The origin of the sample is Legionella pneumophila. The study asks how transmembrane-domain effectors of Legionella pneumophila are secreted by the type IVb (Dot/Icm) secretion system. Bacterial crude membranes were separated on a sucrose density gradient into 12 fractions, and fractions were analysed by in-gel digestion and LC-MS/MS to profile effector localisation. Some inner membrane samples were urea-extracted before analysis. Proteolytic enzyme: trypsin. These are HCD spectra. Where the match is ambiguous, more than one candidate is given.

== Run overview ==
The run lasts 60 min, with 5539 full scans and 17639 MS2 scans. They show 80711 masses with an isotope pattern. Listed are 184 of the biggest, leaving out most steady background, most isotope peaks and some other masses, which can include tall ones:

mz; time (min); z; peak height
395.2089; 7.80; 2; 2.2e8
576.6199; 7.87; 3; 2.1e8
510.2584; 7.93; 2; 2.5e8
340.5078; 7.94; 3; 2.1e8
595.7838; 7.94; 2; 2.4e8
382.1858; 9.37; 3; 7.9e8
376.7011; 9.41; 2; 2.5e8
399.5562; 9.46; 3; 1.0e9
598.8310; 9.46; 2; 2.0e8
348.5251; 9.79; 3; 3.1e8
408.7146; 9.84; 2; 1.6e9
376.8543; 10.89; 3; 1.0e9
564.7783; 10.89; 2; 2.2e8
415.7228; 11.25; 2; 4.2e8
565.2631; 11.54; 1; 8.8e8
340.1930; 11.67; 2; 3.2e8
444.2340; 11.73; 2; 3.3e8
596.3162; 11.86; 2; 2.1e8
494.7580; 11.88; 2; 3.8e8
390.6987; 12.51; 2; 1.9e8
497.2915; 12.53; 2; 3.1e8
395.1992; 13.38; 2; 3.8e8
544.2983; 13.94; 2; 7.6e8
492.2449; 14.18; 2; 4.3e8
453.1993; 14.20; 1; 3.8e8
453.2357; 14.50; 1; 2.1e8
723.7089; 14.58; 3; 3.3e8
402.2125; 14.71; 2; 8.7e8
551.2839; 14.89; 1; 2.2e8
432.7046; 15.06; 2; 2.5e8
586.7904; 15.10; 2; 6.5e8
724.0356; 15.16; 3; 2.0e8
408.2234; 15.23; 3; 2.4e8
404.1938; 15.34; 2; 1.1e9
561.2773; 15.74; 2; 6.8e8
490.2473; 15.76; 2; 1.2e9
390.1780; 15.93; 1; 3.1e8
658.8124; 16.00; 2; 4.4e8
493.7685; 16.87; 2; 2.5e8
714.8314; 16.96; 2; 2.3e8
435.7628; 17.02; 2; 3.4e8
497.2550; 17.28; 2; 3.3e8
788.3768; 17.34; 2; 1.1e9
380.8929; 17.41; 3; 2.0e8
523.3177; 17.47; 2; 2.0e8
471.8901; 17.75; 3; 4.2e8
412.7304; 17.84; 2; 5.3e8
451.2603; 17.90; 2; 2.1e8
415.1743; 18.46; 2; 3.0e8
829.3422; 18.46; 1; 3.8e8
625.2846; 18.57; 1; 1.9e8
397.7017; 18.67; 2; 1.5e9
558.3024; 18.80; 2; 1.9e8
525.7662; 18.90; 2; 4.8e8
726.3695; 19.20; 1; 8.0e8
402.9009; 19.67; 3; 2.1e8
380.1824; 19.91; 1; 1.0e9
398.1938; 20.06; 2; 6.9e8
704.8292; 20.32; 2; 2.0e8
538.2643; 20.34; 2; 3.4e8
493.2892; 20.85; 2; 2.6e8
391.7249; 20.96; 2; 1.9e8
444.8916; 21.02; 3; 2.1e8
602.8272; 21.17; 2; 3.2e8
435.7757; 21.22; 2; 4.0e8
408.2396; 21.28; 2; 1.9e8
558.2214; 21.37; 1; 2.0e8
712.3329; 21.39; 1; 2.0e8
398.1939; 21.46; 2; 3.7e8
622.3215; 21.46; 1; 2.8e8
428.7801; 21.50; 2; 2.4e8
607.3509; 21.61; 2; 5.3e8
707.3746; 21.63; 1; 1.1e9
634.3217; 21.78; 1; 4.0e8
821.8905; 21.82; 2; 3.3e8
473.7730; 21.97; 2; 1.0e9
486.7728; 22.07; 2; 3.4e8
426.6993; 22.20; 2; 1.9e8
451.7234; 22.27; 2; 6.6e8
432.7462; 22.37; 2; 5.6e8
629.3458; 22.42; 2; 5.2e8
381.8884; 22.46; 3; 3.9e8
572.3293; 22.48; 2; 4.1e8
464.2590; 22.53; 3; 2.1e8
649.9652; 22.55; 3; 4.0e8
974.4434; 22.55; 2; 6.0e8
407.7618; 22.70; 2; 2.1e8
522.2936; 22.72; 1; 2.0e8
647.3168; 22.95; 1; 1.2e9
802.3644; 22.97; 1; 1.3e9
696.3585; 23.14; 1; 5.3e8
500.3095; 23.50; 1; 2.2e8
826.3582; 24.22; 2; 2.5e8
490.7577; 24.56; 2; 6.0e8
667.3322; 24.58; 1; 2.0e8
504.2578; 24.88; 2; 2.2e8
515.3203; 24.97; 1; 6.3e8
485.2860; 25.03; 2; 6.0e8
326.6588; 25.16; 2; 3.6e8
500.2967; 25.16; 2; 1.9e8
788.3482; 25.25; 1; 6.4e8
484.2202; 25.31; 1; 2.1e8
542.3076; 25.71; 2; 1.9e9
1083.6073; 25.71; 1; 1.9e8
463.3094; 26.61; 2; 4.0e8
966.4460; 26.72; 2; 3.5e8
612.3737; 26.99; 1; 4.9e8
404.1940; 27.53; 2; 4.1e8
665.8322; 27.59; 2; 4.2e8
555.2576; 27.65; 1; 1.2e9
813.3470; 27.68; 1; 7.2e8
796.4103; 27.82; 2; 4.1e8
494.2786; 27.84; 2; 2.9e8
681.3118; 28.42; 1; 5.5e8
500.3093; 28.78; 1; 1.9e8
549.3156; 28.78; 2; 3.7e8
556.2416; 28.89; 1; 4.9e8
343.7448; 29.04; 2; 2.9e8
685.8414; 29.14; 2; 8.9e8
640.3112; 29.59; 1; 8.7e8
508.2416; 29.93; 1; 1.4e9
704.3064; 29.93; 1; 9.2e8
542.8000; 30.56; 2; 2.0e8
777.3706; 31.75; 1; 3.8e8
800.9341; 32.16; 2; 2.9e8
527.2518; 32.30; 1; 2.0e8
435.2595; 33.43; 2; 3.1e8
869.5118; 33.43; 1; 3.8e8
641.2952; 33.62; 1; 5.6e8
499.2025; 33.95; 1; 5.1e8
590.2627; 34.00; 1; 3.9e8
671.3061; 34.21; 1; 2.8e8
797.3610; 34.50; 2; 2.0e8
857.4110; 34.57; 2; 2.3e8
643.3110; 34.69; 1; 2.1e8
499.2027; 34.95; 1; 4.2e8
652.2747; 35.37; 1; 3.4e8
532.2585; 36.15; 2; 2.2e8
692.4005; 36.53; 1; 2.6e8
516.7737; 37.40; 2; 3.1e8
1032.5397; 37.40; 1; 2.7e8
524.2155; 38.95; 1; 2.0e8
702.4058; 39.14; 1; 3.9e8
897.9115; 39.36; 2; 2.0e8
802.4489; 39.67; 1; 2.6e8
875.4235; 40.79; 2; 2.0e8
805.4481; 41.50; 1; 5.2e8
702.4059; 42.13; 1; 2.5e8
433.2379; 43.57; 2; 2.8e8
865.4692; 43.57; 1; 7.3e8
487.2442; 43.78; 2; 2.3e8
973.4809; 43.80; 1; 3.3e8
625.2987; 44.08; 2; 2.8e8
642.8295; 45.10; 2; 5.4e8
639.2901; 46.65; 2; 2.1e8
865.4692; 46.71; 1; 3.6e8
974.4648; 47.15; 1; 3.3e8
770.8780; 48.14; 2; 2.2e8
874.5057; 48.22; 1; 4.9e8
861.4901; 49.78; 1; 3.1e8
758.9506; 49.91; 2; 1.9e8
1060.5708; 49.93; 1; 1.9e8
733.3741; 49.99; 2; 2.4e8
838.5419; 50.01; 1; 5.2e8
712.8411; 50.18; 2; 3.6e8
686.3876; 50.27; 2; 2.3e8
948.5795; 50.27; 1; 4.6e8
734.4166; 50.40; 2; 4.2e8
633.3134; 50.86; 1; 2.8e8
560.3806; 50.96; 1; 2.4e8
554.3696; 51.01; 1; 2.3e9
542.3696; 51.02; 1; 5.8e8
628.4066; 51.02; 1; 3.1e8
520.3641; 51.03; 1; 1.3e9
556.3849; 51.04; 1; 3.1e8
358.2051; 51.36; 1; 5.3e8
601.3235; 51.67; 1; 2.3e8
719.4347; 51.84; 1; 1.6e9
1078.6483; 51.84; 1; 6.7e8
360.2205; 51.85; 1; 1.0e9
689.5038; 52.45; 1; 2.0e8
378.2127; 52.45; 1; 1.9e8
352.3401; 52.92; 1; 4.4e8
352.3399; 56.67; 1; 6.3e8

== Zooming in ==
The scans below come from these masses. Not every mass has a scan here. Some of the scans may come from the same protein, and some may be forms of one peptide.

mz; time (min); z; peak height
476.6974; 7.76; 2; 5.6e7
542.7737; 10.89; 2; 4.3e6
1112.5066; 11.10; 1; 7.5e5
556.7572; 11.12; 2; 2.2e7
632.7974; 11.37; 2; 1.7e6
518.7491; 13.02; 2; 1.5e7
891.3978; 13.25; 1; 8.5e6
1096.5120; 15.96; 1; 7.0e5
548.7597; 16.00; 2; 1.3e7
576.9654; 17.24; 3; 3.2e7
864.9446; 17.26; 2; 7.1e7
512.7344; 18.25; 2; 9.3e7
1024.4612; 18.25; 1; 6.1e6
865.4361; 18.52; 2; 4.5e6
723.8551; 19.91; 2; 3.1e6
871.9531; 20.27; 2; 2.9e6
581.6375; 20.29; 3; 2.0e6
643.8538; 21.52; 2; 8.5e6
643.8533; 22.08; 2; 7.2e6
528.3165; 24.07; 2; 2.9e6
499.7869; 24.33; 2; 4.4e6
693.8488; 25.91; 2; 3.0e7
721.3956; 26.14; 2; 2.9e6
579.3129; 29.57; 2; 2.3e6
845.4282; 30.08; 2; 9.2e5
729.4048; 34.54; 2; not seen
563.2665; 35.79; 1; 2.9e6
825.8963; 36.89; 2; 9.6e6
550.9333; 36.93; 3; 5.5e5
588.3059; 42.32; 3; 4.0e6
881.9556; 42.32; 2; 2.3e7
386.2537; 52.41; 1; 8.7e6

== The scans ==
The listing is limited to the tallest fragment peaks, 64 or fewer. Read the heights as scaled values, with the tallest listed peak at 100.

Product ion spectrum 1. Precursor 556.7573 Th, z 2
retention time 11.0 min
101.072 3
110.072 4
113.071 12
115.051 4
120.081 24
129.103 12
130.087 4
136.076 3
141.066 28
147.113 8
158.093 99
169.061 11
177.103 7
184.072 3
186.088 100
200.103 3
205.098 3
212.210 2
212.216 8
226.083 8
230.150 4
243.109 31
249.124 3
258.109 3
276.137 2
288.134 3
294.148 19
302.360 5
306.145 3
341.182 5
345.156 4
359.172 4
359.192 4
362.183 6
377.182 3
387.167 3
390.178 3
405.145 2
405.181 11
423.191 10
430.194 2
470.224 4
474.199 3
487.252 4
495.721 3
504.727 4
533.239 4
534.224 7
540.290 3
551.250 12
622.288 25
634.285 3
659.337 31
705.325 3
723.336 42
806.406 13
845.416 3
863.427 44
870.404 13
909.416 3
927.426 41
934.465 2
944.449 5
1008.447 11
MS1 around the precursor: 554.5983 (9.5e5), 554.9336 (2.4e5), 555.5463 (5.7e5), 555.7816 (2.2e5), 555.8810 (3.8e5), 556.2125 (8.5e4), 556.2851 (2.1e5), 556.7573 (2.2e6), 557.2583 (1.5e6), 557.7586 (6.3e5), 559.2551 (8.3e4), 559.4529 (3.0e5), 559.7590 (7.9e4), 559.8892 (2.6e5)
Plausible peptides:
1. NAGFTAQEM(ox)K (high)
Source protein: IcmE protein (icmE, O53087)
Assignments: imm. Q (101.072), imm. F (120.081), y1-H2O (129.103), y1-NH3 (130.087), y1 (147.113), a2 (158.093), b2-NH3 (169.061), internal-GF-CO (177.103), b2 (186.088), internal-AQ (200.103), internal-GF (205.098), b3-NH3 (226.083), y2-CH4SO (230.150), b3 (243.109), internal-FT (249.124), internal-QE (258.109), y2-H2O (276.137), internal-GFT-H2O (288.134), y2 (294.148), internal-GFT (306.145), y3-CH4SO (359.192), a4 (362.183), internal-AGFT (377.182), b4 (390.178), internal-QEM(ox) (405.145), y3-H2O (405.181), y3 (423.191), internal-TAQE (430.194), b5-NH3 (474.199), y4-CH4SO (487.252), y4-H2O (533.239), y4-NH3 (534.224), y4 (551.250), y5 (622.288), y6-CH4SO (659.337), y6-H2O (705.325), y6 (723.336), y7-CH4SO (806.406), y8-CH4SO (863.427), y7 (870.404), y8-H2O (909.416), y8 (927.426), y9-CH4SO (934.465)

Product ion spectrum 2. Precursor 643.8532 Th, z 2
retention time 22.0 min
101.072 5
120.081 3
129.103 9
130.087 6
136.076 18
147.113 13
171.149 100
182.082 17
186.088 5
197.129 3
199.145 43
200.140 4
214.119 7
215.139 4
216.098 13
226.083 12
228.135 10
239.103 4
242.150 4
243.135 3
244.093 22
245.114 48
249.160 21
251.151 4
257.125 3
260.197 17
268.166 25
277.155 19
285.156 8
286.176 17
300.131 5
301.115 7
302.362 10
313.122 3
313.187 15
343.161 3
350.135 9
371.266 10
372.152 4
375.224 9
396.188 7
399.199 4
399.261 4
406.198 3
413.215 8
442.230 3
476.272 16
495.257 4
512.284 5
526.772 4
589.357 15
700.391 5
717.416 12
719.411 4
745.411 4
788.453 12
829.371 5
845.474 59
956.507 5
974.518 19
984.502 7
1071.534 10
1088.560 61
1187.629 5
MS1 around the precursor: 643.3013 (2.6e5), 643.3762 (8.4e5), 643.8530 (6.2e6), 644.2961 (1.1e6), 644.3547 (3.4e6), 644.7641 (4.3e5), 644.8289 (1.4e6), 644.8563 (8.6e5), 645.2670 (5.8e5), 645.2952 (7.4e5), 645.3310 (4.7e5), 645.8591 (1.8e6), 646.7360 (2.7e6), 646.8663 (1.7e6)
Plausible peptides:
1. VVNQ(deam)GAQLTDLK (high)
Source protein: IcmE protein (icmE, O53087)
Assignments: imm. Q (101.072), y1-H2O (129.103), y1-NH3 (130.087), y1 (147.113), a2 (171.149), internal-LT-H2O (197.129), b2 (199.145), internal-VN (214.119), internal-LT (215.139), internal-NQ(deam)-CO (216.098), internal-QL (242.150), internal-NQ(deam) (244.093), internal-GAQ (257.125), y2 (260.197), internal-NQ(deam)G (301.115), b3 (313.187), internal-VNQ(deam) (343.161), internal-NQ(deam)GA (372.152), y3 (375.224), b4 (442.230), y4 (476.272), y5 (589.357), y6-NH3 (700.391), y6 (717.416), y7 (788.453), y8 (845.474), y9-H2O (956.507), y9 (974.518), y10-NH3 (1071.534), y10 (1088.560), y11 (1187.629)

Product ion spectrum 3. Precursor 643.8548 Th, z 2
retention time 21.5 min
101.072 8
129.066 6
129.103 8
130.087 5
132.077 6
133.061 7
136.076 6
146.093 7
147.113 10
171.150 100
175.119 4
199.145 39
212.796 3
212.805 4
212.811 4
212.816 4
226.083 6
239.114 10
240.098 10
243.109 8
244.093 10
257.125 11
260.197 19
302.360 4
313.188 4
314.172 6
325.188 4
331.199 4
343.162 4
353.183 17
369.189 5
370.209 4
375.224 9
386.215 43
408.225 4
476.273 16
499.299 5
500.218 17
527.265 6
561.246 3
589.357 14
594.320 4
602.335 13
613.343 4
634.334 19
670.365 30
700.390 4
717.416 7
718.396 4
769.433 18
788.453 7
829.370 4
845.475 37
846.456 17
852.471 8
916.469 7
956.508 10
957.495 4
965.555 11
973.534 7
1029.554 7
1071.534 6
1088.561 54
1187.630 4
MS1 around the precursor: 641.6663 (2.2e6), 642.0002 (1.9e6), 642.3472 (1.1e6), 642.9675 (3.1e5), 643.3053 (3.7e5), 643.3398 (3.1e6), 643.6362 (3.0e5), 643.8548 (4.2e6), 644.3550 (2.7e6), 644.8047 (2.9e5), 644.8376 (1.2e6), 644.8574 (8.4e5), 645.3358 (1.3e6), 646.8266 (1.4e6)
Same precursor as scan 2. A modification may sit on another residue here, which would move the fragments between the two sites. Shared peaks include that scan's y3, y4, y5, y6, y7, y8, y10 and y11.
Plausible peptides:
1. VVN(deam)QGAQLTDLK (fairly high)
2. VVNQ(deam)GAQLTDLK (very low)
These differ only in where the modification sits.
Source protein: IcmE protein (icmE, O53087)
Assignments under the best match: imm. Q (101.072), internal-GA (129.066), y1-H2O (129.103), y1-NH3 (130.087), y1 (147.113), a2 (171.150), b2 (199.145), internal-N(deam)Q (244.093), internal-QGA (257.125), y2 (260.197), internal-AQL (313.188), b3 (314.172), internal-VN(deam)Q (343.162), internal-GAQL (370.209), y3 (375.224), y7-NH3(2+) (386.215), y4 (476.273), y5 (589.357), y11(2+) (594.320), y6-NH3 (700.390), y6 (717.416), y7 (788.453), y8 (845.475), y9-NH3 (956.508), y9 (973.534), y10-NH3 (1071.534), y10 (1088.561), y11 (1187.630)

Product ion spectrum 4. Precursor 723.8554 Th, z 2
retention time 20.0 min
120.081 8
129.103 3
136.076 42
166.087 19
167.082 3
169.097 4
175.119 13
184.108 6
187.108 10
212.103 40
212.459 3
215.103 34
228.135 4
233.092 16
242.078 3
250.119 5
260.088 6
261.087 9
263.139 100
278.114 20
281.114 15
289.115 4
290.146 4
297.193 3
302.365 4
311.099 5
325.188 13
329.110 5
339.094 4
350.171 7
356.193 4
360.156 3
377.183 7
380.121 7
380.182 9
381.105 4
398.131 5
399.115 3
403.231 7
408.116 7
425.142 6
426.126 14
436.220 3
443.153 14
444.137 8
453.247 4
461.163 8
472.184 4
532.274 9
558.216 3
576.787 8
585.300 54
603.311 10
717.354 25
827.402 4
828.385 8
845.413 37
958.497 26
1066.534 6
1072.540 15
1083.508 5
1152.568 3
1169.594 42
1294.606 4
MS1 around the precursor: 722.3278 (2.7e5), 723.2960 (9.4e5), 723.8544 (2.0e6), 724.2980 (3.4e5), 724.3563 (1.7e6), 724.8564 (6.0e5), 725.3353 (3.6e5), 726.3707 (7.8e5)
Plausible peptides:
1. YNPNIQNAELDR (high)
Source protein: TolC family protein (I8Y58_001937, A0AAN5KRS7)
Assignments: imm. Y (136.076), y1 (175.119), internal-NP-CO (184.108), internal-NP (212.103), internal-NI (228.135), a2 (250.119), b2-NH3 (261.087), b2 (278.114), y2 (290.146), internal-PNI (325.188), y6-H2O(2+) (350.171), internal-NIQ (356.193), y3 (403.231), internal-PNIQ (453.247), b4-NH3 (472.184), y4 (532.274), y10-NH3(2+) (576.787), y10(2+) (585.300), y5 (603.311), y6 (717.354), y7-H2O (827.402), y7-NH3 (828.385), y7 (845.413), y8 (958.497), y9 (1072.540), y10-NH3 (1152.568), y10 (1169.594)

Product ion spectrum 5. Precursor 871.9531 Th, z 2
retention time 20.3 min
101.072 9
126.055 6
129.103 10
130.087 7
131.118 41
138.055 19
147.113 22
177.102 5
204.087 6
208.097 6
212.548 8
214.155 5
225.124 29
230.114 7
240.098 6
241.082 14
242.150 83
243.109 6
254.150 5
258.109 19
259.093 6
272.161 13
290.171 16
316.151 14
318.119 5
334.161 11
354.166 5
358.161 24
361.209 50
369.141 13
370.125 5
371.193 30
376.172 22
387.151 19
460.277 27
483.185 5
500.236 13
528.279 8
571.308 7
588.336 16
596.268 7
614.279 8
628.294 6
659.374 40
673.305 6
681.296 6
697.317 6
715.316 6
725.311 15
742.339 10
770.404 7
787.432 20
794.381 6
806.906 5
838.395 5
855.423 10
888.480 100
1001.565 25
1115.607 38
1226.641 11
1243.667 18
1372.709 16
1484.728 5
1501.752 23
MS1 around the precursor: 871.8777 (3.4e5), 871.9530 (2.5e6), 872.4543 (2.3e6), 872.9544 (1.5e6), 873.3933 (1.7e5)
Plausible peptides:
1. LQEEQNITQAQVAE(me)K (fairly high)
Source protein: IcmE protein (icmE, O53087)
Assignments: imm. Q (101.072), y1-H2O (129.103), y1-NH3 (130.087), y1 (147.113), a2 (214.155), b2-NH3 (225.124), internal-TQ (230.114), internal-QE-H2O (240.098), internal-EE-H2O (241.082), b2 (242.150), internal-QN (243.109), internal-QE (258.109), internal-EE (259.093), y2-H2O (272.161), y2 (290.171), b3-NH3 (354.166), y3 (361.209), internal-QEE-H2O (369.141), b3 (371.193), internal-QEE (387.151), y4 (460.277), b4 (500.236), y5-NH3 (571.308), y5 (588.336), b5 (628.294), y6 (659.374), b6-NH3 (725.311), b6 (742.339), y7-NH3 (770.404), y7 (787.432), b7-NH3 (838.395), b7 (855.423), y8 (888.480), y9 (1001.565), y10 (1115.607), y11-NH3 (1226.641), y11 (1243.667), y12 (1372.709), y13-NH3 (1484.728), y13 (1501.752)

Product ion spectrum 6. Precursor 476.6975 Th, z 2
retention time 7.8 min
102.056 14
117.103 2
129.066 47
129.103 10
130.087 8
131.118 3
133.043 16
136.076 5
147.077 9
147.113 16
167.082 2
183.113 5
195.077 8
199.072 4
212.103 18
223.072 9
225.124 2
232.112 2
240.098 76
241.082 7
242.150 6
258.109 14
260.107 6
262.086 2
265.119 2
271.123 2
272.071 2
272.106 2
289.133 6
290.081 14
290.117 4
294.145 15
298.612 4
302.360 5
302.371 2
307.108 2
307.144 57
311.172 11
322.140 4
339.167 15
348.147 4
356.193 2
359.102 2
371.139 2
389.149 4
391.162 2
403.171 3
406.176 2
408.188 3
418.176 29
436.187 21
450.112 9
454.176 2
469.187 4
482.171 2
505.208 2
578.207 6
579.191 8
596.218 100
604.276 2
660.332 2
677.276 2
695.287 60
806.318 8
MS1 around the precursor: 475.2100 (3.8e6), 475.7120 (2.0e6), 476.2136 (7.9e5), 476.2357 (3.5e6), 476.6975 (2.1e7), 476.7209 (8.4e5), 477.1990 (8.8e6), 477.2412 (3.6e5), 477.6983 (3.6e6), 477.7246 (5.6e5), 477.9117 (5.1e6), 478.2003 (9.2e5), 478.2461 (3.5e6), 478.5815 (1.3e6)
Plausible peptides:
1. EQVC(cam)EC(cam)K (high)
Source protein: IcmE protein (icmE, O53087)
Assignments: a1 (102.056), y1-H2O (129.103), y1-NH3 (130.087), imm. C(cam) (133.043), y1 (147.113), internal-VC(cam)-CO (232.112), b2-H2O (240.098), b2-NH3 (241.082), b2 (258.109), internal-VC(cam) (260.107), internal-C(cam)E-CO (262.086), internal-C(cam)E-H2O (272.071), y2-H2O (289.133), internal-C(cam)E (290.081), y2-NH3 (290.117), y4(2+) (298.612), y2 (307.144), b3-H2O (339.167), y5(2+) (348.147), internal-VC(cam)E-H2O (371.139), internal-VC(cam)E (389.149), y6-H2O(2+) (403.171), y3-H2O (418.176), y3 (436.187), internal-C(cam)EC(cam) (450.112), y4-H2O (578.207), y4-NH3 (579.191), y4 (596.218), y5-H2O (677.276), y5 (695.287), y6-NH3 (806.318)

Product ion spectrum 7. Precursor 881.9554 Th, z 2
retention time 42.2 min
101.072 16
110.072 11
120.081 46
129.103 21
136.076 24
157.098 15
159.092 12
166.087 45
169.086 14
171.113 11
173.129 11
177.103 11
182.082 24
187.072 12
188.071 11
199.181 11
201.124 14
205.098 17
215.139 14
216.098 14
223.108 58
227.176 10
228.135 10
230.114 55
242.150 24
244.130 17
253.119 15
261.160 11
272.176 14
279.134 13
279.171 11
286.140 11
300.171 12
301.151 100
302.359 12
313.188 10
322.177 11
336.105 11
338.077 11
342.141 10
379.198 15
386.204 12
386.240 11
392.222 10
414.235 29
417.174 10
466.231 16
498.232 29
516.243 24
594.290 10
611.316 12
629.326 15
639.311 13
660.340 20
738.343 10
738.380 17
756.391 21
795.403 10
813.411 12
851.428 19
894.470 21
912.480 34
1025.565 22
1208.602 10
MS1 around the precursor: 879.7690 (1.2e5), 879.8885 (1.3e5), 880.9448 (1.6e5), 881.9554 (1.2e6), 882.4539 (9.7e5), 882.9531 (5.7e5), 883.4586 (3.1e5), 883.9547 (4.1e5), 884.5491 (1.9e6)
Plausible peptides:
1. TQALGEGVGVIGSQSGVGF (high)
Source protein: IcmE protein (icmE, O53087)
Assignments: imm. Q (101.072), imm. F (120.081), internal-GV-CO (129.103), internal-GV (157.098), y1 (166.087), internal-LG (171.113), internal-GE (187.072), y2-H2O (205.098), internal-SQ (216.098), y2 (223.108), b2 (230.114), internal-ALG (242.150), internal-SGV (244.130), internal-EGV (286.140), b3 (301.151), internal-QAL (313.188), y3 (322.177), y4 (379.198), internal-IGSQ (386.204), a4 (386.240), b4 (414.235), y5 (466.231), y6 (594.290), b7-H2O (639.311), y8 (738.343), b8-H2O (738.380), b8 (756.391), b9-H2O (795.403), b9 (813.411), y9 (851.428), b10-H2O (894.470), b10 (912.480), b11 (1025.565)

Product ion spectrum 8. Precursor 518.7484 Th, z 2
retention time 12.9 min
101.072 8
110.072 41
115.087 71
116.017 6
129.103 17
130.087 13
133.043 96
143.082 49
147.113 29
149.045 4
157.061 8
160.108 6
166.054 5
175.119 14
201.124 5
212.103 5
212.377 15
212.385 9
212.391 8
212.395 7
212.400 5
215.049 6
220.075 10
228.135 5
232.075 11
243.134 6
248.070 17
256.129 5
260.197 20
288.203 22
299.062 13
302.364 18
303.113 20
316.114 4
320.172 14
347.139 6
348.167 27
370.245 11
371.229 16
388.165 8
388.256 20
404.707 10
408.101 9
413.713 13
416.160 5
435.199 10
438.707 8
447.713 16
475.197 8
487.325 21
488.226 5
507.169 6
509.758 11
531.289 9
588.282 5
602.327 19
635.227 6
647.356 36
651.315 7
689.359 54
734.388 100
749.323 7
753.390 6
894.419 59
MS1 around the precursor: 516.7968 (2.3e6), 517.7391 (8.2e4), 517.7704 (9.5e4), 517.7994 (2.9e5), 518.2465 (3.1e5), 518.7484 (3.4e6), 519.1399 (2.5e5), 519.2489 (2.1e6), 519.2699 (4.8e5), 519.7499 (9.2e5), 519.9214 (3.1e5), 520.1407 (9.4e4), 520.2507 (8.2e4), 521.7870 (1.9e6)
Plausible peptides:
1. AAC(cam)SC(cam)VQLK (high)
Source protein: IcmE protein (icmE, O53087)
Assignments: imm. Q (101.072), a2 (115.087), y1-H2O (129.103), y1-NH3 (130.087), imm. C(cam) (133.043), b2 (143.082), y1 (147.113), internal-C(cam)S-CO (220.075), internal-VQ (228.135), internal-AC(cam) (232.075), internal-C(cam)S (248.070), y2 (260.197), b3 (303.113), internal-SC(cam)V (347.139), y3-H2O (370.245), y3-NH3 (371.229), internal-C(cam)VQ (388.165), y3 (388.256), internal-C(cam)SC(cam) (408.101), y7-H2O(2+) (438.707), y7(2+) (447.713), internal-SC(cam)VQ (475.197), y4 (487.325), internal-C(cam)SC(cam)V (507.169), y5 (647.356), y6 (734.388), y7 (894.419)

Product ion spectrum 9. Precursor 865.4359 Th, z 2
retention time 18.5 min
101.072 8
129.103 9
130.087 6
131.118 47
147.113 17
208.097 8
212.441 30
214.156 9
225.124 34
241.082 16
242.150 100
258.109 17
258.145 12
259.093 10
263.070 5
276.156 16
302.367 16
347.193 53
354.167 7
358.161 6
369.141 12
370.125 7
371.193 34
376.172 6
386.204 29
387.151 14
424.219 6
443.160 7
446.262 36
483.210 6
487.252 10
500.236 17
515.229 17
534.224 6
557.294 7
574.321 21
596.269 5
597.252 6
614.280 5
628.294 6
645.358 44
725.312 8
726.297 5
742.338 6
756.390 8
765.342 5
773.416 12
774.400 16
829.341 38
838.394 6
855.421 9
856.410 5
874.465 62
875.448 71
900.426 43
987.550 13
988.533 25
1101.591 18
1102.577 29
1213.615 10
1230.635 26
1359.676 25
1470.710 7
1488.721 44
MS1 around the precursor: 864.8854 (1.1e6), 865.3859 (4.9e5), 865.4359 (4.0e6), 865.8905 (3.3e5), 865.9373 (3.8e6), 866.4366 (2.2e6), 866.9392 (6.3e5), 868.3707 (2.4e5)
Plausible peptides:
1. LQEEQNVTQAEIAEK (high)
Source protein: a variant or close relative of IcmE protein (icmE, O53087)
Assignments: imm. Q (101.072), y1-H2O (129.103), y1-NH3 (130.087), y1 (147.113), a2 (214.156), b2-NH3 (225.124), internal-EE-H2O (241.082), b2 (242.150), internal-QE (258.109), y2-H2O (258.145), internal-EE (259.093), y2 (276.156), y3 (347.193), b3-NH3 (354.167), internal-QEE-H2O (369.141), b3 (371.193), internal-QEE (387.151), b4-NH3 (483.210), b4 (500.236), b5 (628.294), b6-NH3 (725.312), b6 (742.338), y9 (988.533), y10 (1102.577), y11-NH3 (1213.615), y11 (1230.635), y12 (1359.676), y13-H2O (1470.710), y13 (1488.721)

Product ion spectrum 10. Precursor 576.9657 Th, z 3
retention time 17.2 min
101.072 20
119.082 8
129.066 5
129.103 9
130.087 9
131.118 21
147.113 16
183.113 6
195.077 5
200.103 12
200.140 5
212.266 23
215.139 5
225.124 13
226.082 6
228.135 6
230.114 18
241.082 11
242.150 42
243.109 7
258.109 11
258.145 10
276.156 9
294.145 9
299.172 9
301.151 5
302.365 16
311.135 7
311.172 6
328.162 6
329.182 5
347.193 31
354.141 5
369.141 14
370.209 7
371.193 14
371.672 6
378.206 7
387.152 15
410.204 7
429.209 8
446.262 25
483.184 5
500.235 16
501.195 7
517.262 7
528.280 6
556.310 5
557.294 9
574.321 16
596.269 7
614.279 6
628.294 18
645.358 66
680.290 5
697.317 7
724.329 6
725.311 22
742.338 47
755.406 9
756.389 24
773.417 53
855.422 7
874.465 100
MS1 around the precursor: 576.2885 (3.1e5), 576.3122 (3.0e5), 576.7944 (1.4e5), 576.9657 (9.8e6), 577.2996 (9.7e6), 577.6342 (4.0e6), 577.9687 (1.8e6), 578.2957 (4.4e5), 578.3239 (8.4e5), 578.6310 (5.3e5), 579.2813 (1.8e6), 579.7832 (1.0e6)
Compared with scan 5, this peptide measures about 14.02 Da lighter. The peaks in common include that scan's b2, b3, b4, b5, b6, b7 and y1. Shifted by that mass: scan 5's y2 to 276.156, y3 to 347.193, y4 to 446.262, y5 to 574.321, y6 to 645.358.
Plausible peptides:
1. LQEEQNITQAQVAEK (high)
Source protein: IcmE protein (icmE, O53087)
Assignments: imm. Q (101.072), y1-H2O (129.103), y1-NH3 (130.087), y1 (147.113), internal-QA (200.103), internal-NI-CO (200.140), internal-IT (215.139), b2-NH3 (225.124), internal-NI (228.135), internal-TQ (230.114), b2 (242.150), internal-QN (243.109), internal-QE (258.109), y2-H2O (258.145), y2 (276.156), internal-AQV (299.172), internal-TQA (301.151), internal-QAQ (328.162), y3-H2O (329.182), y3 (347.193), internal-QEE-H2O (369.141), internal-AQVA (370.209), b3 (371.193), y7-H2O(2+) (378.206), internal-QEE (387.152), internal-TQAQ (429.209), y4 (446.262), b4 (500.235), internal-EEQN (501.195), y5-H2O (556.310), y5-NH3 (557.294), y5 (574.321), b5 (628.294), y6 (645.358), b6-H2O (724.329), b6-NH3 (725.311), b6 (742.338), y7-H2O (755.406), y7-NH3 (756.389), y7 (773.417), b7 (855.422), y8 (874.465)

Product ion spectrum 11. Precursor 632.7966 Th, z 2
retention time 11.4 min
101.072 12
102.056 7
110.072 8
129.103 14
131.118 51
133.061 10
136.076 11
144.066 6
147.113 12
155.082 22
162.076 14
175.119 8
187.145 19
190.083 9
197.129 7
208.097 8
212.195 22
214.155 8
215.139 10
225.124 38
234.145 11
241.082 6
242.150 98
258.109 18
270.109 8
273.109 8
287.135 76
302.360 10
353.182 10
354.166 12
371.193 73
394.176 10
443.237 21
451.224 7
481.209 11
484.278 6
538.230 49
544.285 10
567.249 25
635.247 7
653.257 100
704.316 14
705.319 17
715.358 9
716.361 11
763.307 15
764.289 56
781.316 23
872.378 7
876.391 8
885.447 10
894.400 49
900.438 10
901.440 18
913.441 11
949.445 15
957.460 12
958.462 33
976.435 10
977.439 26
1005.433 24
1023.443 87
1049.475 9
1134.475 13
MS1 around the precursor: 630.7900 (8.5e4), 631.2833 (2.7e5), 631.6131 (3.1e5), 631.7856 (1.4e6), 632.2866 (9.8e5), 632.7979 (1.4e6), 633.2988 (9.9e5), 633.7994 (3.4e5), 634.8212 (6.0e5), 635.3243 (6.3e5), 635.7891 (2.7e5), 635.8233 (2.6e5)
Plausible peptides:
1. IQELQDGSC(cam)SK (high)
Source protein: IcmE protein (icmE, O53087)
Assignments: imm. Q (101.072), imm. E (102.056), y1-H2O (129.103), y1 (147.113), a2 (214.155), b2-NH3 (225.124), y2 (234.145), b2 (242.150), internal-QE (258.109), b3-H2O (353.182), b3-NH3 (354.166), b3 (371.193), y3 (394.176), y4 (481.209), b4 (484.278), y5 (538.230), y10-H2O(2+) (567.249), y6-H2O (635.247), y6 (653.257), y7-H2O (763.307), y7-NH3 (764.289), y7 (781.316), y8-H2O (876.391), y8 (894.400), y9-H2O (1005.433), y9 (1023.443), y10-NH3 (1134.475)

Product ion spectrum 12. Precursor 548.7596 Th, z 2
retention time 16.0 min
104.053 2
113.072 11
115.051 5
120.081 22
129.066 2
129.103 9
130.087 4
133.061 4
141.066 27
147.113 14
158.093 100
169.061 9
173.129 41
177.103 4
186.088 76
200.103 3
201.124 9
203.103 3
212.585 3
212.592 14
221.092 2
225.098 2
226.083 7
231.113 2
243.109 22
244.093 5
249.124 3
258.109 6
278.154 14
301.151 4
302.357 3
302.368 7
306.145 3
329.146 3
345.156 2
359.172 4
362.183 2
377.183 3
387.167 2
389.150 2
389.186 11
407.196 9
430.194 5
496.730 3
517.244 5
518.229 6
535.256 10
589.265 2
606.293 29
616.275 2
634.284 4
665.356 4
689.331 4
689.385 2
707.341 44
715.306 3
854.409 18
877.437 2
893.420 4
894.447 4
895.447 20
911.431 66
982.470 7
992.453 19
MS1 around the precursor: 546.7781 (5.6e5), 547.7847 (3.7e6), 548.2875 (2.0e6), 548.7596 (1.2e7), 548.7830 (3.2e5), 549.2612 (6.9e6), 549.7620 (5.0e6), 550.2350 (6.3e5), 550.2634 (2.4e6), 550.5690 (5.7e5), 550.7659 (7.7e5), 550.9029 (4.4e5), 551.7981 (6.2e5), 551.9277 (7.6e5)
Compared with scan 1, the neutral mass is about 16.00 Da lighter. The peaks in common include that scan's b2, b3 and y1. Moved by the same mass: scan 1's y2 to 278.154, y3 to 407.196, y4 to 535.256, y5 to 606.293, y6 to 707.341.
Plausible peptides:
1. NAGFTAQEMK (high)
Source protein: IcmE protein (icmE, O53087)
Assignments: imm. M (104.053), imm. F (120.081), internal-AG (129.066), y1-H2O (129.103), y1-NH3 (130.087), y1 (147.113), a2 (158.093), b2-NH3 (169.061), b2 (186.088), internal-AQ (200.103), b3-H2O (225.098), b3-NH3 (226.083), internal-FT-H2O (231.113), b3 (243.109), internal-FT (249.124), internal-QE (258.109), y2 (278.154), internal-TAQ (301.151), internal-GFT (306.145), internal-AQE (329.146), internal-AGFT (377.183), internal-QEM (389.150), y3-H2O (389.186), y3 (407.196), internal-TAQE (430.194), y4-H2O (517.244), y4-NH3 (518.229), y4 (535.256), y5-NH3 (589.265), y5 (606.293), y6-H2O (689.331), y6 (707.341), y7 (854.409), y8-H2O (893.420), y8 (911.431), y9 (982.470)

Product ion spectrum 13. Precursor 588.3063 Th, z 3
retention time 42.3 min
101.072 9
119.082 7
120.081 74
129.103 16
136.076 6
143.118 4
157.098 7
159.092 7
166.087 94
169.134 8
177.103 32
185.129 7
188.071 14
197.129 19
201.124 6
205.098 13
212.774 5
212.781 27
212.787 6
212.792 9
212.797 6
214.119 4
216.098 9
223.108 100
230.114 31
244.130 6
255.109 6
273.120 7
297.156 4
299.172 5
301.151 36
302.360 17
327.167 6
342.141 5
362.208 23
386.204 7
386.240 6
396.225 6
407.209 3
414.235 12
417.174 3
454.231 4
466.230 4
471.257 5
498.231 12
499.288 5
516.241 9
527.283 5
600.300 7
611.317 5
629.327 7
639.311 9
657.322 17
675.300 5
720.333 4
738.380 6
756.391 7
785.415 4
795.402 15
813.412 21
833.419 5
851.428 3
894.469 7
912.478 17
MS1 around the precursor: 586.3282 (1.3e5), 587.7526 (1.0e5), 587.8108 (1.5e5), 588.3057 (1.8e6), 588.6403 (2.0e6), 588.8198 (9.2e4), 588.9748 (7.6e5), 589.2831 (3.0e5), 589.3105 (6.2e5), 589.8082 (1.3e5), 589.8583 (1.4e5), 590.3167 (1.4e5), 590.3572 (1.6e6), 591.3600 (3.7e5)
The same neutral mass as scan 7, at another charge and at about the same time. Shared peaks include that scan's b4, b8, b9, b10, y1, y2, y5 and y9.
Plausible peptides:
1. TQALGEGVGVIGSQSGVGF (high)
Source protein: IcmE protein (icmE, O53087)
Assignments: imm. Q (101.072), imm. F (120.081), internal-GV-CO (129.103), internal-GV (157.098), y1 (166.087), internal-AL (185.129), y2-H2O (205.098), internal-GVG (214.119), internal-SQ (216.098), y2 (223.108), b2 (230.114), internal-SGV (244.130), internal-GSQ-H2O (255.109), internal-GSQ (273.120), b3 (301.151), internal-IGSQ (386.204), a4 (386.240), b4-H2O (396.225), b4 (414.235), b5-NH3 (454.231), y5 (466.230), b5 (471.257), b6 (600.300), a7 (629.327), b7-H2O (639.311), b7 (657.322), y8-H2O (720.333), b8-H2O (738.380), b8 (756.391), a9 (785.415), b9-H2O (795.402), b9 (813.412), y9-H2O (833.419), y9 (851.428), b10-H2O (894.469), b10 (912.478)

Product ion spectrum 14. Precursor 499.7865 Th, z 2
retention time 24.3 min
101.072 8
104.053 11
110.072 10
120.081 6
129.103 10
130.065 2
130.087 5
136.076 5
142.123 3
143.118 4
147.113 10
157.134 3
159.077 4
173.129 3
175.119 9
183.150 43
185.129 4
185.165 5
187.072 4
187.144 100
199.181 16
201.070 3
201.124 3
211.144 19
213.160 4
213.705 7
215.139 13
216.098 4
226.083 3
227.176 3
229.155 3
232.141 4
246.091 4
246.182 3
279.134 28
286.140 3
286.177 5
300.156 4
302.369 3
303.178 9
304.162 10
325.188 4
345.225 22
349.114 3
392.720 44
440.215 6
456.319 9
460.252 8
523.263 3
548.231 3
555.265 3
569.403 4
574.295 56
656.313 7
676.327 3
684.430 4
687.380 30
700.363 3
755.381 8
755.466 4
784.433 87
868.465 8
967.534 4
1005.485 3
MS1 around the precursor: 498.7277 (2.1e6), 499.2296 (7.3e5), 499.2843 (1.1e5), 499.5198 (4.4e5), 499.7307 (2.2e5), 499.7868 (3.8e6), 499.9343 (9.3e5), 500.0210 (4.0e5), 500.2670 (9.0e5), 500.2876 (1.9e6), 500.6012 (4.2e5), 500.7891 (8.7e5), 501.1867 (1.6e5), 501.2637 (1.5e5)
Plausible peptides:
1. TIPLNDIGR (high)
Source protein: TolC family protein (I8Y58_001937, A0AAN5KRS7)
Assignments: y1 (175.119), internal-IP-CO (183.150), a2 (187.144), internal-IP (211.144), b2 (215.139), y2 (232.141), y5-NH3(2+) (279.134), internal-DIG (286.140), internal-PLN (325.188), y3 (345.225), y7(2+) (392.720), internal-PLND (440.215), y4 (460.252), y5 (574.295), y6 (687.380), y7 (784.433)

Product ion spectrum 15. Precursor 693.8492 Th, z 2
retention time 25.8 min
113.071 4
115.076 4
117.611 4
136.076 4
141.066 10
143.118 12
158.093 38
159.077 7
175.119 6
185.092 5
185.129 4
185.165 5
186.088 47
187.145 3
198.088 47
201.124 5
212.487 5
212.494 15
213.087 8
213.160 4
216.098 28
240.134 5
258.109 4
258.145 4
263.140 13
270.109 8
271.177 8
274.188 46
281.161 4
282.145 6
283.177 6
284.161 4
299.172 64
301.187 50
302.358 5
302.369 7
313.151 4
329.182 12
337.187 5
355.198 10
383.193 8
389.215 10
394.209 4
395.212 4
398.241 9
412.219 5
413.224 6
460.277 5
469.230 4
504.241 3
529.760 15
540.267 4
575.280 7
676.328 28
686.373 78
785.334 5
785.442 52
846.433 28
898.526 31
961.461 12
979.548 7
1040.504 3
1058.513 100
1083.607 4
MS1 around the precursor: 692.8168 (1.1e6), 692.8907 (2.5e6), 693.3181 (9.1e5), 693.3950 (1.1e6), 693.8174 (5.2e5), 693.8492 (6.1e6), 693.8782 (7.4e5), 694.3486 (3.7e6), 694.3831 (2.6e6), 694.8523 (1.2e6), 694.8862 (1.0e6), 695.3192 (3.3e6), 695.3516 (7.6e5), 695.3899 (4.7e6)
Plausible peptides:
1. ASGLPDGITADDVR (high)
Source protein: IcmE protein (icmE, O53087)
Assignments: b2-H2O (141.066), y1-NH3 (158.093), b2 (159.077), y1 (175.119), internal-PD-CO (185.092), b3-H2O (198.088), internal-PD (213.087), b3 (216.098), internal-SGL-H2O (240.134), internal-SGL (258.145), internal-PDG (270.109), y2 (274.188), a4 (301.187), b4 (329.182), internal-SGLP (355.198), internal-GLPD (383.193), y3 (389.215), y7(2+) (395.212), y4 (504.241), y10(2+) (529.760), y5 (575.280), y6 (676.328), y8 (846.433), y9 (961.461), y10-H2O (1040.504), y10 (1058.513)

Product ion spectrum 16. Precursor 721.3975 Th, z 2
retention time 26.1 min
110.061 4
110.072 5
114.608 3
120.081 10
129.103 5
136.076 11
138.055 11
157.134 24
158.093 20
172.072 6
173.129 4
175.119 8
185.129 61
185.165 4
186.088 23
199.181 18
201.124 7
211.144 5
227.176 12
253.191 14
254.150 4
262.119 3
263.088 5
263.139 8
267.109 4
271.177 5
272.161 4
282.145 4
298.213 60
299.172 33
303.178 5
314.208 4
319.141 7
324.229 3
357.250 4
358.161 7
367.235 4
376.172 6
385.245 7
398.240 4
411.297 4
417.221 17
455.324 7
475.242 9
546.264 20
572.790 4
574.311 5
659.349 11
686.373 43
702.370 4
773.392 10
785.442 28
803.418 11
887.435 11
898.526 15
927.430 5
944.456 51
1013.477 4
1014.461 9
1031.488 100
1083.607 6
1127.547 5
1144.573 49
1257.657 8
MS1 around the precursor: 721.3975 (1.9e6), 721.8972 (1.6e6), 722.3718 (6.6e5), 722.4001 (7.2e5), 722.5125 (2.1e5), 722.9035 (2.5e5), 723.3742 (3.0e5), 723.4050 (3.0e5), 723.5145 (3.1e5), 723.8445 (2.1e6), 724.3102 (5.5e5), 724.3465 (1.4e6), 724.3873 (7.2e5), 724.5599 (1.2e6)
Plausible peptides:
1. ALILSGNNLENQR (fairly high)
Source protein: TolC family protein (I8Y58_001937, A0AAN5KRS7)
Assignments: a2 (157.134), y1-NH3 (158.093), internal-GN (172.072), internal-LS-CO (173.129), y1 (175.119), b2 (185.129), internal-LI-CO (199.181), internal-LS (201.124), internal-LI (227.176), b3 (298.213), y2 (303.178), internal-ILS (314.208), b4 (411.297), y3 (417.221), y4 (546.264), y10(2+) (572.790), y5 (659.349), y6 (773.392), y7 (887.435), y8-NH3 (927.430), y8 (944.456), y9-H2O (1013.477), y9-NH3 (1014.461), y9 (1031.488), y10-NH3 (1127.547), y10 (1144.573), y11 (1257.657)

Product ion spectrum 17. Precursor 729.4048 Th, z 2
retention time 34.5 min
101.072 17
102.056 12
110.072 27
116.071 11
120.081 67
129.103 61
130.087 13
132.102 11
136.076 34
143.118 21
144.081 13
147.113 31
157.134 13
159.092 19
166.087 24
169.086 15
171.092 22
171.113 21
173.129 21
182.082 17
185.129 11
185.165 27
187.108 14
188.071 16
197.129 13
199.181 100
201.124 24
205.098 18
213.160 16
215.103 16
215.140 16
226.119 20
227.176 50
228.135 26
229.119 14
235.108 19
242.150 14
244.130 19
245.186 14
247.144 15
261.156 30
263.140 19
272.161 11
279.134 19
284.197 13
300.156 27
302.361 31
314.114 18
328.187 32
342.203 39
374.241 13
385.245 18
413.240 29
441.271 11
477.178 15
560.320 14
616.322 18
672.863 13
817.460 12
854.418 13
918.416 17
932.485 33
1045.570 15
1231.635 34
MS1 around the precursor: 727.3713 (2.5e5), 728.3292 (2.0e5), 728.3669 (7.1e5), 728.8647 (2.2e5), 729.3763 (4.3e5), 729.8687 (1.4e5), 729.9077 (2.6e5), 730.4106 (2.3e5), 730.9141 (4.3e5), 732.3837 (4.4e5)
Plausible peptides:
1. LLDAIDKEWLNK (high)
Source protein: TolC family protein (I8Y58_001937, A0AAN5KRS7)
Assignments: imm. E (102.056), y1-H2O (129.103), y1-NH3 (130.087), y1 (147.113), imm. W (159.092), a2 (199.181), b2 (227.176), y2-NH3 (244.130), y2 (261.156), internal-LDA (300.156), b3 (342.203), y3 (374.241), a4 (385.245), b4 (413.240), y4 (560.320), y10(2+) (616.322), y11(2+) (672.863), y6 (817.460), y7 (932.485), y8 (1045.570), y10 (1231.635)

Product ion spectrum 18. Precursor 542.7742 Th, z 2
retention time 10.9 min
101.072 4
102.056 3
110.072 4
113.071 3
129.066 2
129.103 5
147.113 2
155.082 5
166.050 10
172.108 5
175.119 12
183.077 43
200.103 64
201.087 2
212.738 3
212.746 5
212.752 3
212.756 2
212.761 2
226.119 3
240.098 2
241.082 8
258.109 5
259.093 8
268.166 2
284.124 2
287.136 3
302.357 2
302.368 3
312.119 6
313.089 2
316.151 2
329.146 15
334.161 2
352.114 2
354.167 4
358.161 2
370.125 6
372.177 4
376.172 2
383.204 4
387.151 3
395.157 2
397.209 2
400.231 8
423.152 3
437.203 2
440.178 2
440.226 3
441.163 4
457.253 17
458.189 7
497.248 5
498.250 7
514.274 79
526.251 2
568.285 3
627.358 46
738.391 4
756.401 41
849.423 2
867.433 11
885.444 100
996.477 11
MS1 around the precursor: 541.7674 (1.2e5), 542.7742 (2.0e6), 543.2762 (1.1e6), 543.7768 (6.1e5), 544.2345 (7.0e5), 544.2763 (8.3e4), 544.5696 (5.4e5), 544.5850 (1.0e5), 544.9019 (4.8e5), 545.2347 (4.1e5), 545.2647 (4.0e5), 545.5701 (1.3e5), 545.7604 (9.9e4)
Plausible peptides:
1. AQEELGGPQR (high)
Source protein: IcmE protein (icmE, O53087)
Assignments: imm. Q (101.072), imm. E (102.056), internal-GP (155.082), a2 (172.108), y1 (175.119), b2-NH3 (183.077), b2 (200.103), internal-PQ (226.119), internal-QE-H2O (240.098), internal-EE-H2O (241.082), internal-QE (258.109), internal-EE (259.093), b3-NH3 (312.119), b3 (329.146), internal-EEL-H2O (354.167), internal-EEL (372.177), y3-NH3 (383.204), internal-QEE (387.151), y3 (400.231), b4-H2O (440.178), y4-NH3 (440.226), b4-NH3 (441.163), y4 (457.253), b4 (458.189), y5-NH3 (497.248), y9-H2O(2+) (498.250), y5 (514.274), y6 (627.358), y7-H2O (738.391), y7 (756.401), y8-H2O (867.433), y8 (885.444), y9-NH3 (996.477)

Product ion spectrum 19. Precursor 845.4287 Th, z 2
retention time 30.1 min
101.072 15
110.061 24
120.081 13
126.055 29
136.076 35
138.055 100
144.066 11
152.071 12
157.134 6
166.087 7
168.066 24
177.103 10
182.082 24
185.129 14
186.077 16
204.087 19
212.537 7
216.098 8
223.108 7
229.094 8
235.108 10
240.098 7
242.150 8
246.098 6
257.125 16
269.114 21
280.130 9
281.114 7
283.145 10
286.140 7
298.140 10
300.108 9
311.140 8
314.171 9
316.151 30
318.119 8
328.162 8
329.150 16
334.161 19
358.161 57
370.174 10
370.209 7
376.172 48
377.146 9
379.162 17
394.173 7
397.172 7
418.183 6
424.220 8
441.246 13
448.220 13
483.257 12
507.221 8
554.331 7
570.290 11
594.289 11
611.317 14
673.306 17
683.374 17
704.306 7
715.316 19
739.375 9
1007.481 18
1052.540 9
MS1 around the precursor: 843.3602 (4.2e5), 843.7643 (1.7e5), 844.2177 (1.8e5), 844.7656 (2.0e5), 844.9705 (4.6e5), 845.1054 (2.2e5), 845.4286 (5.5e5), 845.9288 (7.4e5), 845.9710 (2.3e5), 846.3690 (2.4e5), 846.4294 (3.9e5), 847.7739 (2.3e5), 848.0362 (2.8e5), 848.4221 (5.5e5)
Plausible peptides:
1. IAAGQLEPTGNIQQSY (high)
Source protein: TolC family protein (I8Y58_001937, A0AAN5KRS7)
Assignments: imm. Q (101.072), imm. Y (136.076), a2 (157.134), y1 (182.082), b2 (185.129), internal-AGQ (257.125), y2 (269.114), internal-AAGQ (328.162), internal-PTGN (370.174), internal-IQQ (370.209), y3-H2O (379.162), y3 (397.172), b5-NH3 (424.220), b5 (441.246), internal-PTGNI (483.257), y4-H2O (507.221), b6 (554.331), internal-PTGNIQ (611.317), b7 (683.374), y9 (1007.481), b11 (1052.540)

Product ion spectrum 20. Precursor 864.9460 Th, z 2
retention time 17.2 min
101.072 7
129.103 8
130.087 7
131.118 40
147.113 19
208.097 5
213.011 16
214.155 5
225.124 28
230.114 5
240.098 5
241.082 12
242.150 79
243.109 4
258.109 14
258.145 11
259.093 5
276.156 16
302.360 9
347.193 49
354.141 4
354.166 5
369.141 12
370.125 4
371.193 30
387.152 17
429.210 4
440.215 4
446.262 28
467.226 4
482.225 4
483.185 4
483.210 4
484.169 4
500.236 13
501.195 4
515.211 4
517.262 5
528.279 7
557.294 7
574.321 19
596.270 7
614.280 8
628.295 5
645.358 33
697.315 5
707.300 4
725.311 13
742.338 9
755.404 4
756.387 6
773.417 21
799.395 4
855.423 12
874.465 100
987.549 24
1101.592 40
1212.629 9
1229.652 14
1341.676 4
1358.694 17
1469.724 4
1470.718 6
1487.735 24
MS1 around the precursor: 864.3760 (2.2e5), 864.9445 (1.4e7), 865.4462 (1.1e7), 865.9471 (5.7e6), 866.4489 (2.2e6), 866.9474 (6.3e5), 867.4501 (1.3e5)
Same neutral mass as scan 10, in a different charge state and at about the same time. Recurring here: scan 10's y1, y2, y3, y4, y5, y6, y7 and y8.
Plausible peptides:
1. LQEEQNITQAQVAEK (high)
Source protein: IcmE protein (icmE, O53087)
Assignments: imm. Q (101.072), y1-H2O (129.103), y1-NH3 (130.087), y1 (147.113), a2 (214.155), b2-NH3 (225.124), internal-TQ (230.114), internal-QE-H2O (240.098), internal-EE-H2O (241.082), b2 (242.150), internal-QN (243.109), internal-QE (258.109), y2-H2O (258.145), internal-EE (259.093), y2 (276.156), y3 (347.193), b3-NH3 (354.166), internal-QEE-H2O (369.141), b3 (371.193), internal-QEE (387.152), internal-TQAQ (429.210), y4 (446.262), b4-H2O (482.225), b4-NH3 (483.210), b4 (500.236), internal-EEQN (501.195), internal-QEEQ (515.211), y5-NH3 (557.294), y5 (574.321), b5 (628.295), y6 (645.358), b6-NH3 (725.311), b6 (742.338), y7-H2O (755.404), y7-NH3 (756.387), y7 (773.417), y14-H2O(2+) (799.395), b7 (855.423), y8 (874.465), y9 (987.549), y10 (1101.592), y11-NH3 (1212.629), y11 (1229.652), y12-NH3 (1341.676), y12 (1358.694), y13-H2O (1469.724), y13-NH3 (1470.718), y13 (1487.735)

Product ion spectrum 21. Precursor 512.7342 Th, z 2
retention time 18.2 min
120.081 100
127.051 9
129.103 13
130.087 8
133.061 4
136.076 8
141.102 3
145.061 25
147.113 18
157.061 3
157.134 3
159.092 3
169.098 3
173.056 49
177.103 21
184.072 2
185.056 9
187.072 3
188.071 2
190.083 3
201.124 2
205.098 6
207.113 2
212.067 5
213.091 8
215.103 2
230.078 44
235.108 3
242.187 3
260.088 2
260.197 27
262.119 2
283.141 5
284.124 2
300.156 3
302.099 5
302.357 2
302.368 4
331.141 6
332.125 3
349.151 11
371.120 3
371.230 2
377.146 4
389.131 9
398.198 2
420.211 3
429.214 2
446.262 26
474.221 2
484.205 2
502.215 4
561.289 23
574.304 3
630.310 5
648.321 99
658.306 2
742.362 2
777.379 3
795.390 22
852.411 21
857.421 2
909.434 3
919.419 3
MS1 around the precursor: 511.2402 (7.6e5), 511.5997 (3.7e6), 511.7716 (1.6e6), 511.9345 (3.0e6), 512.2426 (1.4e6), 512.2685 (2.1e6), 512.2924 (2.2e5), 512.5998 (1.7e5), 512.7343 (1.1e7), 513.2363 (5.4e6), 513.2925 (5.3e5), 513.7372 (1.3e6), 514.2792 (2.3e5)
Plausible peptides:
1. DGGFSDGELK (high)
Source protein: IcmE protein (icmE, O53087)
Assignments: imm. F (120.081), y1-H2O (129.103), y1-NH3 (130.087), a2 (145.061), y1 (147.113), b2 (173.056), internal-GF-CO (177.103), internal-GE (187.072), internal-GF (205.098), internal-FS-CO (207.113), b3-H2O (212.067), b3 (230.078), internal-FS (235.108), y2-H2O (242.187), internal-SDG (260.088), y2 (260.197), internal-GGF (262.119), internal-GEL (300.156), internal-DGE (302.099), a4 (349.151), y3-H2O (371.230), b4 (377.146), internal-SDGE (389.131), y7(2+) (398.198), y4 (446.262), y5 (561.289), y6-H2O (630.310), y6 (648.321), y7-H2O (777.379), y7 (795.390), y8 (852.411), y9 (909.434)

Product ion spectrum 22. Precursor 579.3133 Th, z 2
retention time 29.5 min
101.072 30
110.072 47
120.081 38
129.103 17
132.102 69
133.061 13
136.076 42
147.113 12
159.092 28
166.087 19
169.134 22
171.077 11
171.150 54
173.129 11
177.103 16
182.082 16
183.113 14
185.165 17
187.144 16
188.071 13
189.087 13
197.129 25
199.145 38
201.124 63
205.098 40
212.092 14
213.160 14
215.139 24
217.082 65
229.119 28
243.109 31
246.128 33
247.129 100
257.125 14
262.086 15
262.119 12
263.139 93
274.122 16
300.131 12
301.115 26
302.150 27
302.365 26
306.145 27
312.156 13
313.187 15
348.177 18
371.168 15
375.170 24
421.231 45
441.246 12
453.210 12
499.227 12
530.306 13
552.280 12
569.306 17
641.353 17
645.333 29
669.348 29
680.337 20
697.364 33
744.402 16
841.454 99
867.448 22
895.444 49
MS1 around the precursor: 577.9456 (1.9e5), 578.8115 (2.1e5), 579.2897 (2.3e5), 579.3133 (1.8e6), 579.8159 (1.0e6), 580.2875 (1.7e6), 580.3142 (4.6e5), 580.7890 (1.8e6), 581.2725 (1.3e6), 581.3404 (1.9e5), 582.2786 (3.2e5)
Plausible peptides:
1. VVNQGAQLTDL (high)
Source protein: IcmE protein (icmE, O53087)
Assignments: imm. Q (101.072), y1 (132.102), a2 (171.150), b2 (199.145), y2-H2O (229.119), y2 (247.129), internal-QGA (257.125), internal-NQG (300.131), b3 (313.187), y3 (348.177), internal-NQGA (371.168), b4 (441.246), b6-NH3 (552.280), b6 (569.306), b7-NH3 (680.337), b7 (697.364)

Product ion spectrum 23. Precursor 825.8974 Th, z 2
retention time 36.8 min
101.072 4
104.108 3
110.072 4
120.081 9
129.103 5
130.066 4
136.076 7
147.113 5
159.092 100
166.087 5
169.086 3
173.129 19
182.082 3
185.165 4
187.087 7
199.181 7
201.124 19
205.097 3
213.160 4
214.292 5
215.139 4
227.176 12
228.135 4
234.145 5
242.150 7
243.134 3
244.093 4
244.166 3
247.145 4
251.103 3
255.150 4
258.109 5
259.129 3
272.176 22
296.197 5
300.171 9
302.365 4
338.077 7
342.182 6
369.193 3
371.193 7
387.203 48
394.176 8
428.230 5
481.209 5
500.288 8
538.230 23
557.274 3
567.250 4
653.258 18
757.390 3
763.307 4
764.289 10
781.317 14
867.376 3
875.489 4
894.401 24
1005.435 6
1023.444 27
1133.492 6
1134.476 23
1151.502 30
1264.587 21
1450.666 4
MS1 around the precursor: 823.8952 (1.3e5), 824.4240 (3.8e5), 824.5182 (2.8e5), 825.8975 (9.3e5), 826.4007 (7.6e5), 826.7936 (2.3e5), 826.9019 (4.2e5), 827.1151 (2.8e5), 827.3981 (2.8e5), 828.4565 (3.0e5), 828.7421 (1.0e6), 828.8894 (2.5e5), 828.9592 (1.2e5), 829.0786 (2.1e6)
Compared with scan 11, this peptide measures about 386.20 Da heavier. Recurring here: scan 11's y2, y3, y4, y5, y6, y7, y8 and y9. Moved by the same mass: that scan's b3 to 757.390 (b6 here).
Plausible peptides:
1. SLWIQELQDGSC(cam)SK (high)
Source protein: IcmE protein (icmE, O53087)
Assignments: imm. Q (101.072), y1-H2O (129.103), y1 (147.113), imm. W (159.092), a2 (173.129), b2 (201.124), internal-EL-CO (215.139), y2 (234.145), internal-IQ (242.150), internal-EL (243.134), internal-QD (244.093), internal-QE (258.109), internal-LW-CO (272.176), internal-LW (300.171), b3-H2O (369.193), internal-IQE (371.193), b3 (387.203), y3 (394.176), internal-WIQ (428.230), y4 (481.209), b4 (500.288), y5 (538.230), internal-WIQE (557.274), y10-H2O(2+) (567.250), y6 (653.258), b6 (757.390), y7-H2O (763.307), y7-NH3 (764.289), y7 (781.317), y8 (894.401), y9-H2O (1005.435), y9 (1023.444), y10-H2O (1133.492), y10-NH3 (1134.476), y10 (1151.502), y11 (1264.587), y12 (1450.666)

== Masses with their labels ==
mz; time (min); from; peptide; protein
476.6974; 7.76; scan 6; EQVC(cam)EC(cam)K; icmE
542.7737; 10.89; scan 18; AQEELGGPQR; icmE
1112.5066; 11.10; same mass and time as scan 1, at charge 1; NAGFTAQEM(ox)K; icmE
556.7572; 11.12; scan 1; NAGFTAQEM(ox)K; icmE
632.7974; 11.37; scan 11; IQELQDGSC(cam)SK; icmE
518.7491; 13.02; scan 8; AAC(cam)SC(cam)VQLK; icmE
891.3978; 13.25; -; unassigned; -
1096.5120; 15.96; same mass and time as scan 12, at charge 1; NAGFTAQEMK; icmE
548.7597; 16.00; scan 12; NAGFTAQEMK; icmE
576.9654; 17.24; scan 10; LQEEQNITQAQVAEK; icmE
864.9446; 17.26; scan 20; LQEEQNITQAQVAEK; icmE
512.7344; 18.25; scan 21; DGGFSDGELK; icmE
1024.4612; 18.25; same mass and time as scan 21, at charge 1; DGGFSDGELK; icmE
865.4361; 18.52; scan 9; LQEEQNVTQAEIAEK; a variant or close relative of icmE
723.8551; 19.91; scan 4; YNPNIQNAELDR; TolC family protein (A0AAN5KRS7)
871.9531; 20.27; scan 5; LQEEQNITQAQVAE(me)K; icmE
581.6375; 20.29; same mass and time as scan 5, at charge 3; LQEEQNITQAQVAE(me)K; icmE
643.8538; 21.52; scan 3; VVN(deam)QGAQLTDLK (site uncertain); icmE
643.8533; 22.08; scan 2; VVNQ(deam)GAQLTDLK; icmE
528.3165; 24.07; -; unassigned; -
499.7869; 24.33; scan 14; TIPLNDIGR; TolC family protein (A0AAN5KRS7)
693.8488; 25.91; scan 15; ASGLPDGITADDVR; icmE
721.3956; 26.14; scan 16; ALILSGNNLENQR; TolC family protein (A0AAN5KRS7)
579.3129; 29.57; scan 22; VVNQGAQLTDL; icmE
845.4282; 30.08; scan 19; IAAGQLEPTGNIQQSY; TolC family protein (A0AAN5KRS7)
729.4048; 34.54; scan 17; LLDAIDKEWLNK; TolC family protein (A0AAN5KRS7)
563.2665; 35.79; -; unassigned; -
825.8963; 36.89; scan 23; SLWIQELQDGSC(cam)SK; icmE
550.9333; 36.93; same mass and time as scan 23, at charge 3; SLWIQELQDGSC(cam)SK; icmE
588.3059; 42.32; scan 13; TQALGEGVGVIGSQSGVGF; icmE
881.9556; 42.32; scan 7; TQALGEGVGVIGSQSGVGF; icmE
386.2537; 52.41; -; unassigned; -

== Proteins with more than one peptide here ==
- Scans 1, 2, 3, 5, 6, 7, 8, 9, 10, 11, 12, 13, 15, 18, 20, 21, 22 and 23: 13 peptides of IcmE protein (icmE, O53087) or of its close relatives.
- Scans 4, 14, 16, 17 and 19: 5 peptides of TolC family protein (I8Y58_001937, A0AAN5KRS7). These scans cover residues 101-112, 209-220, 240-252, 269-284 and 413-421 of its 542 residues.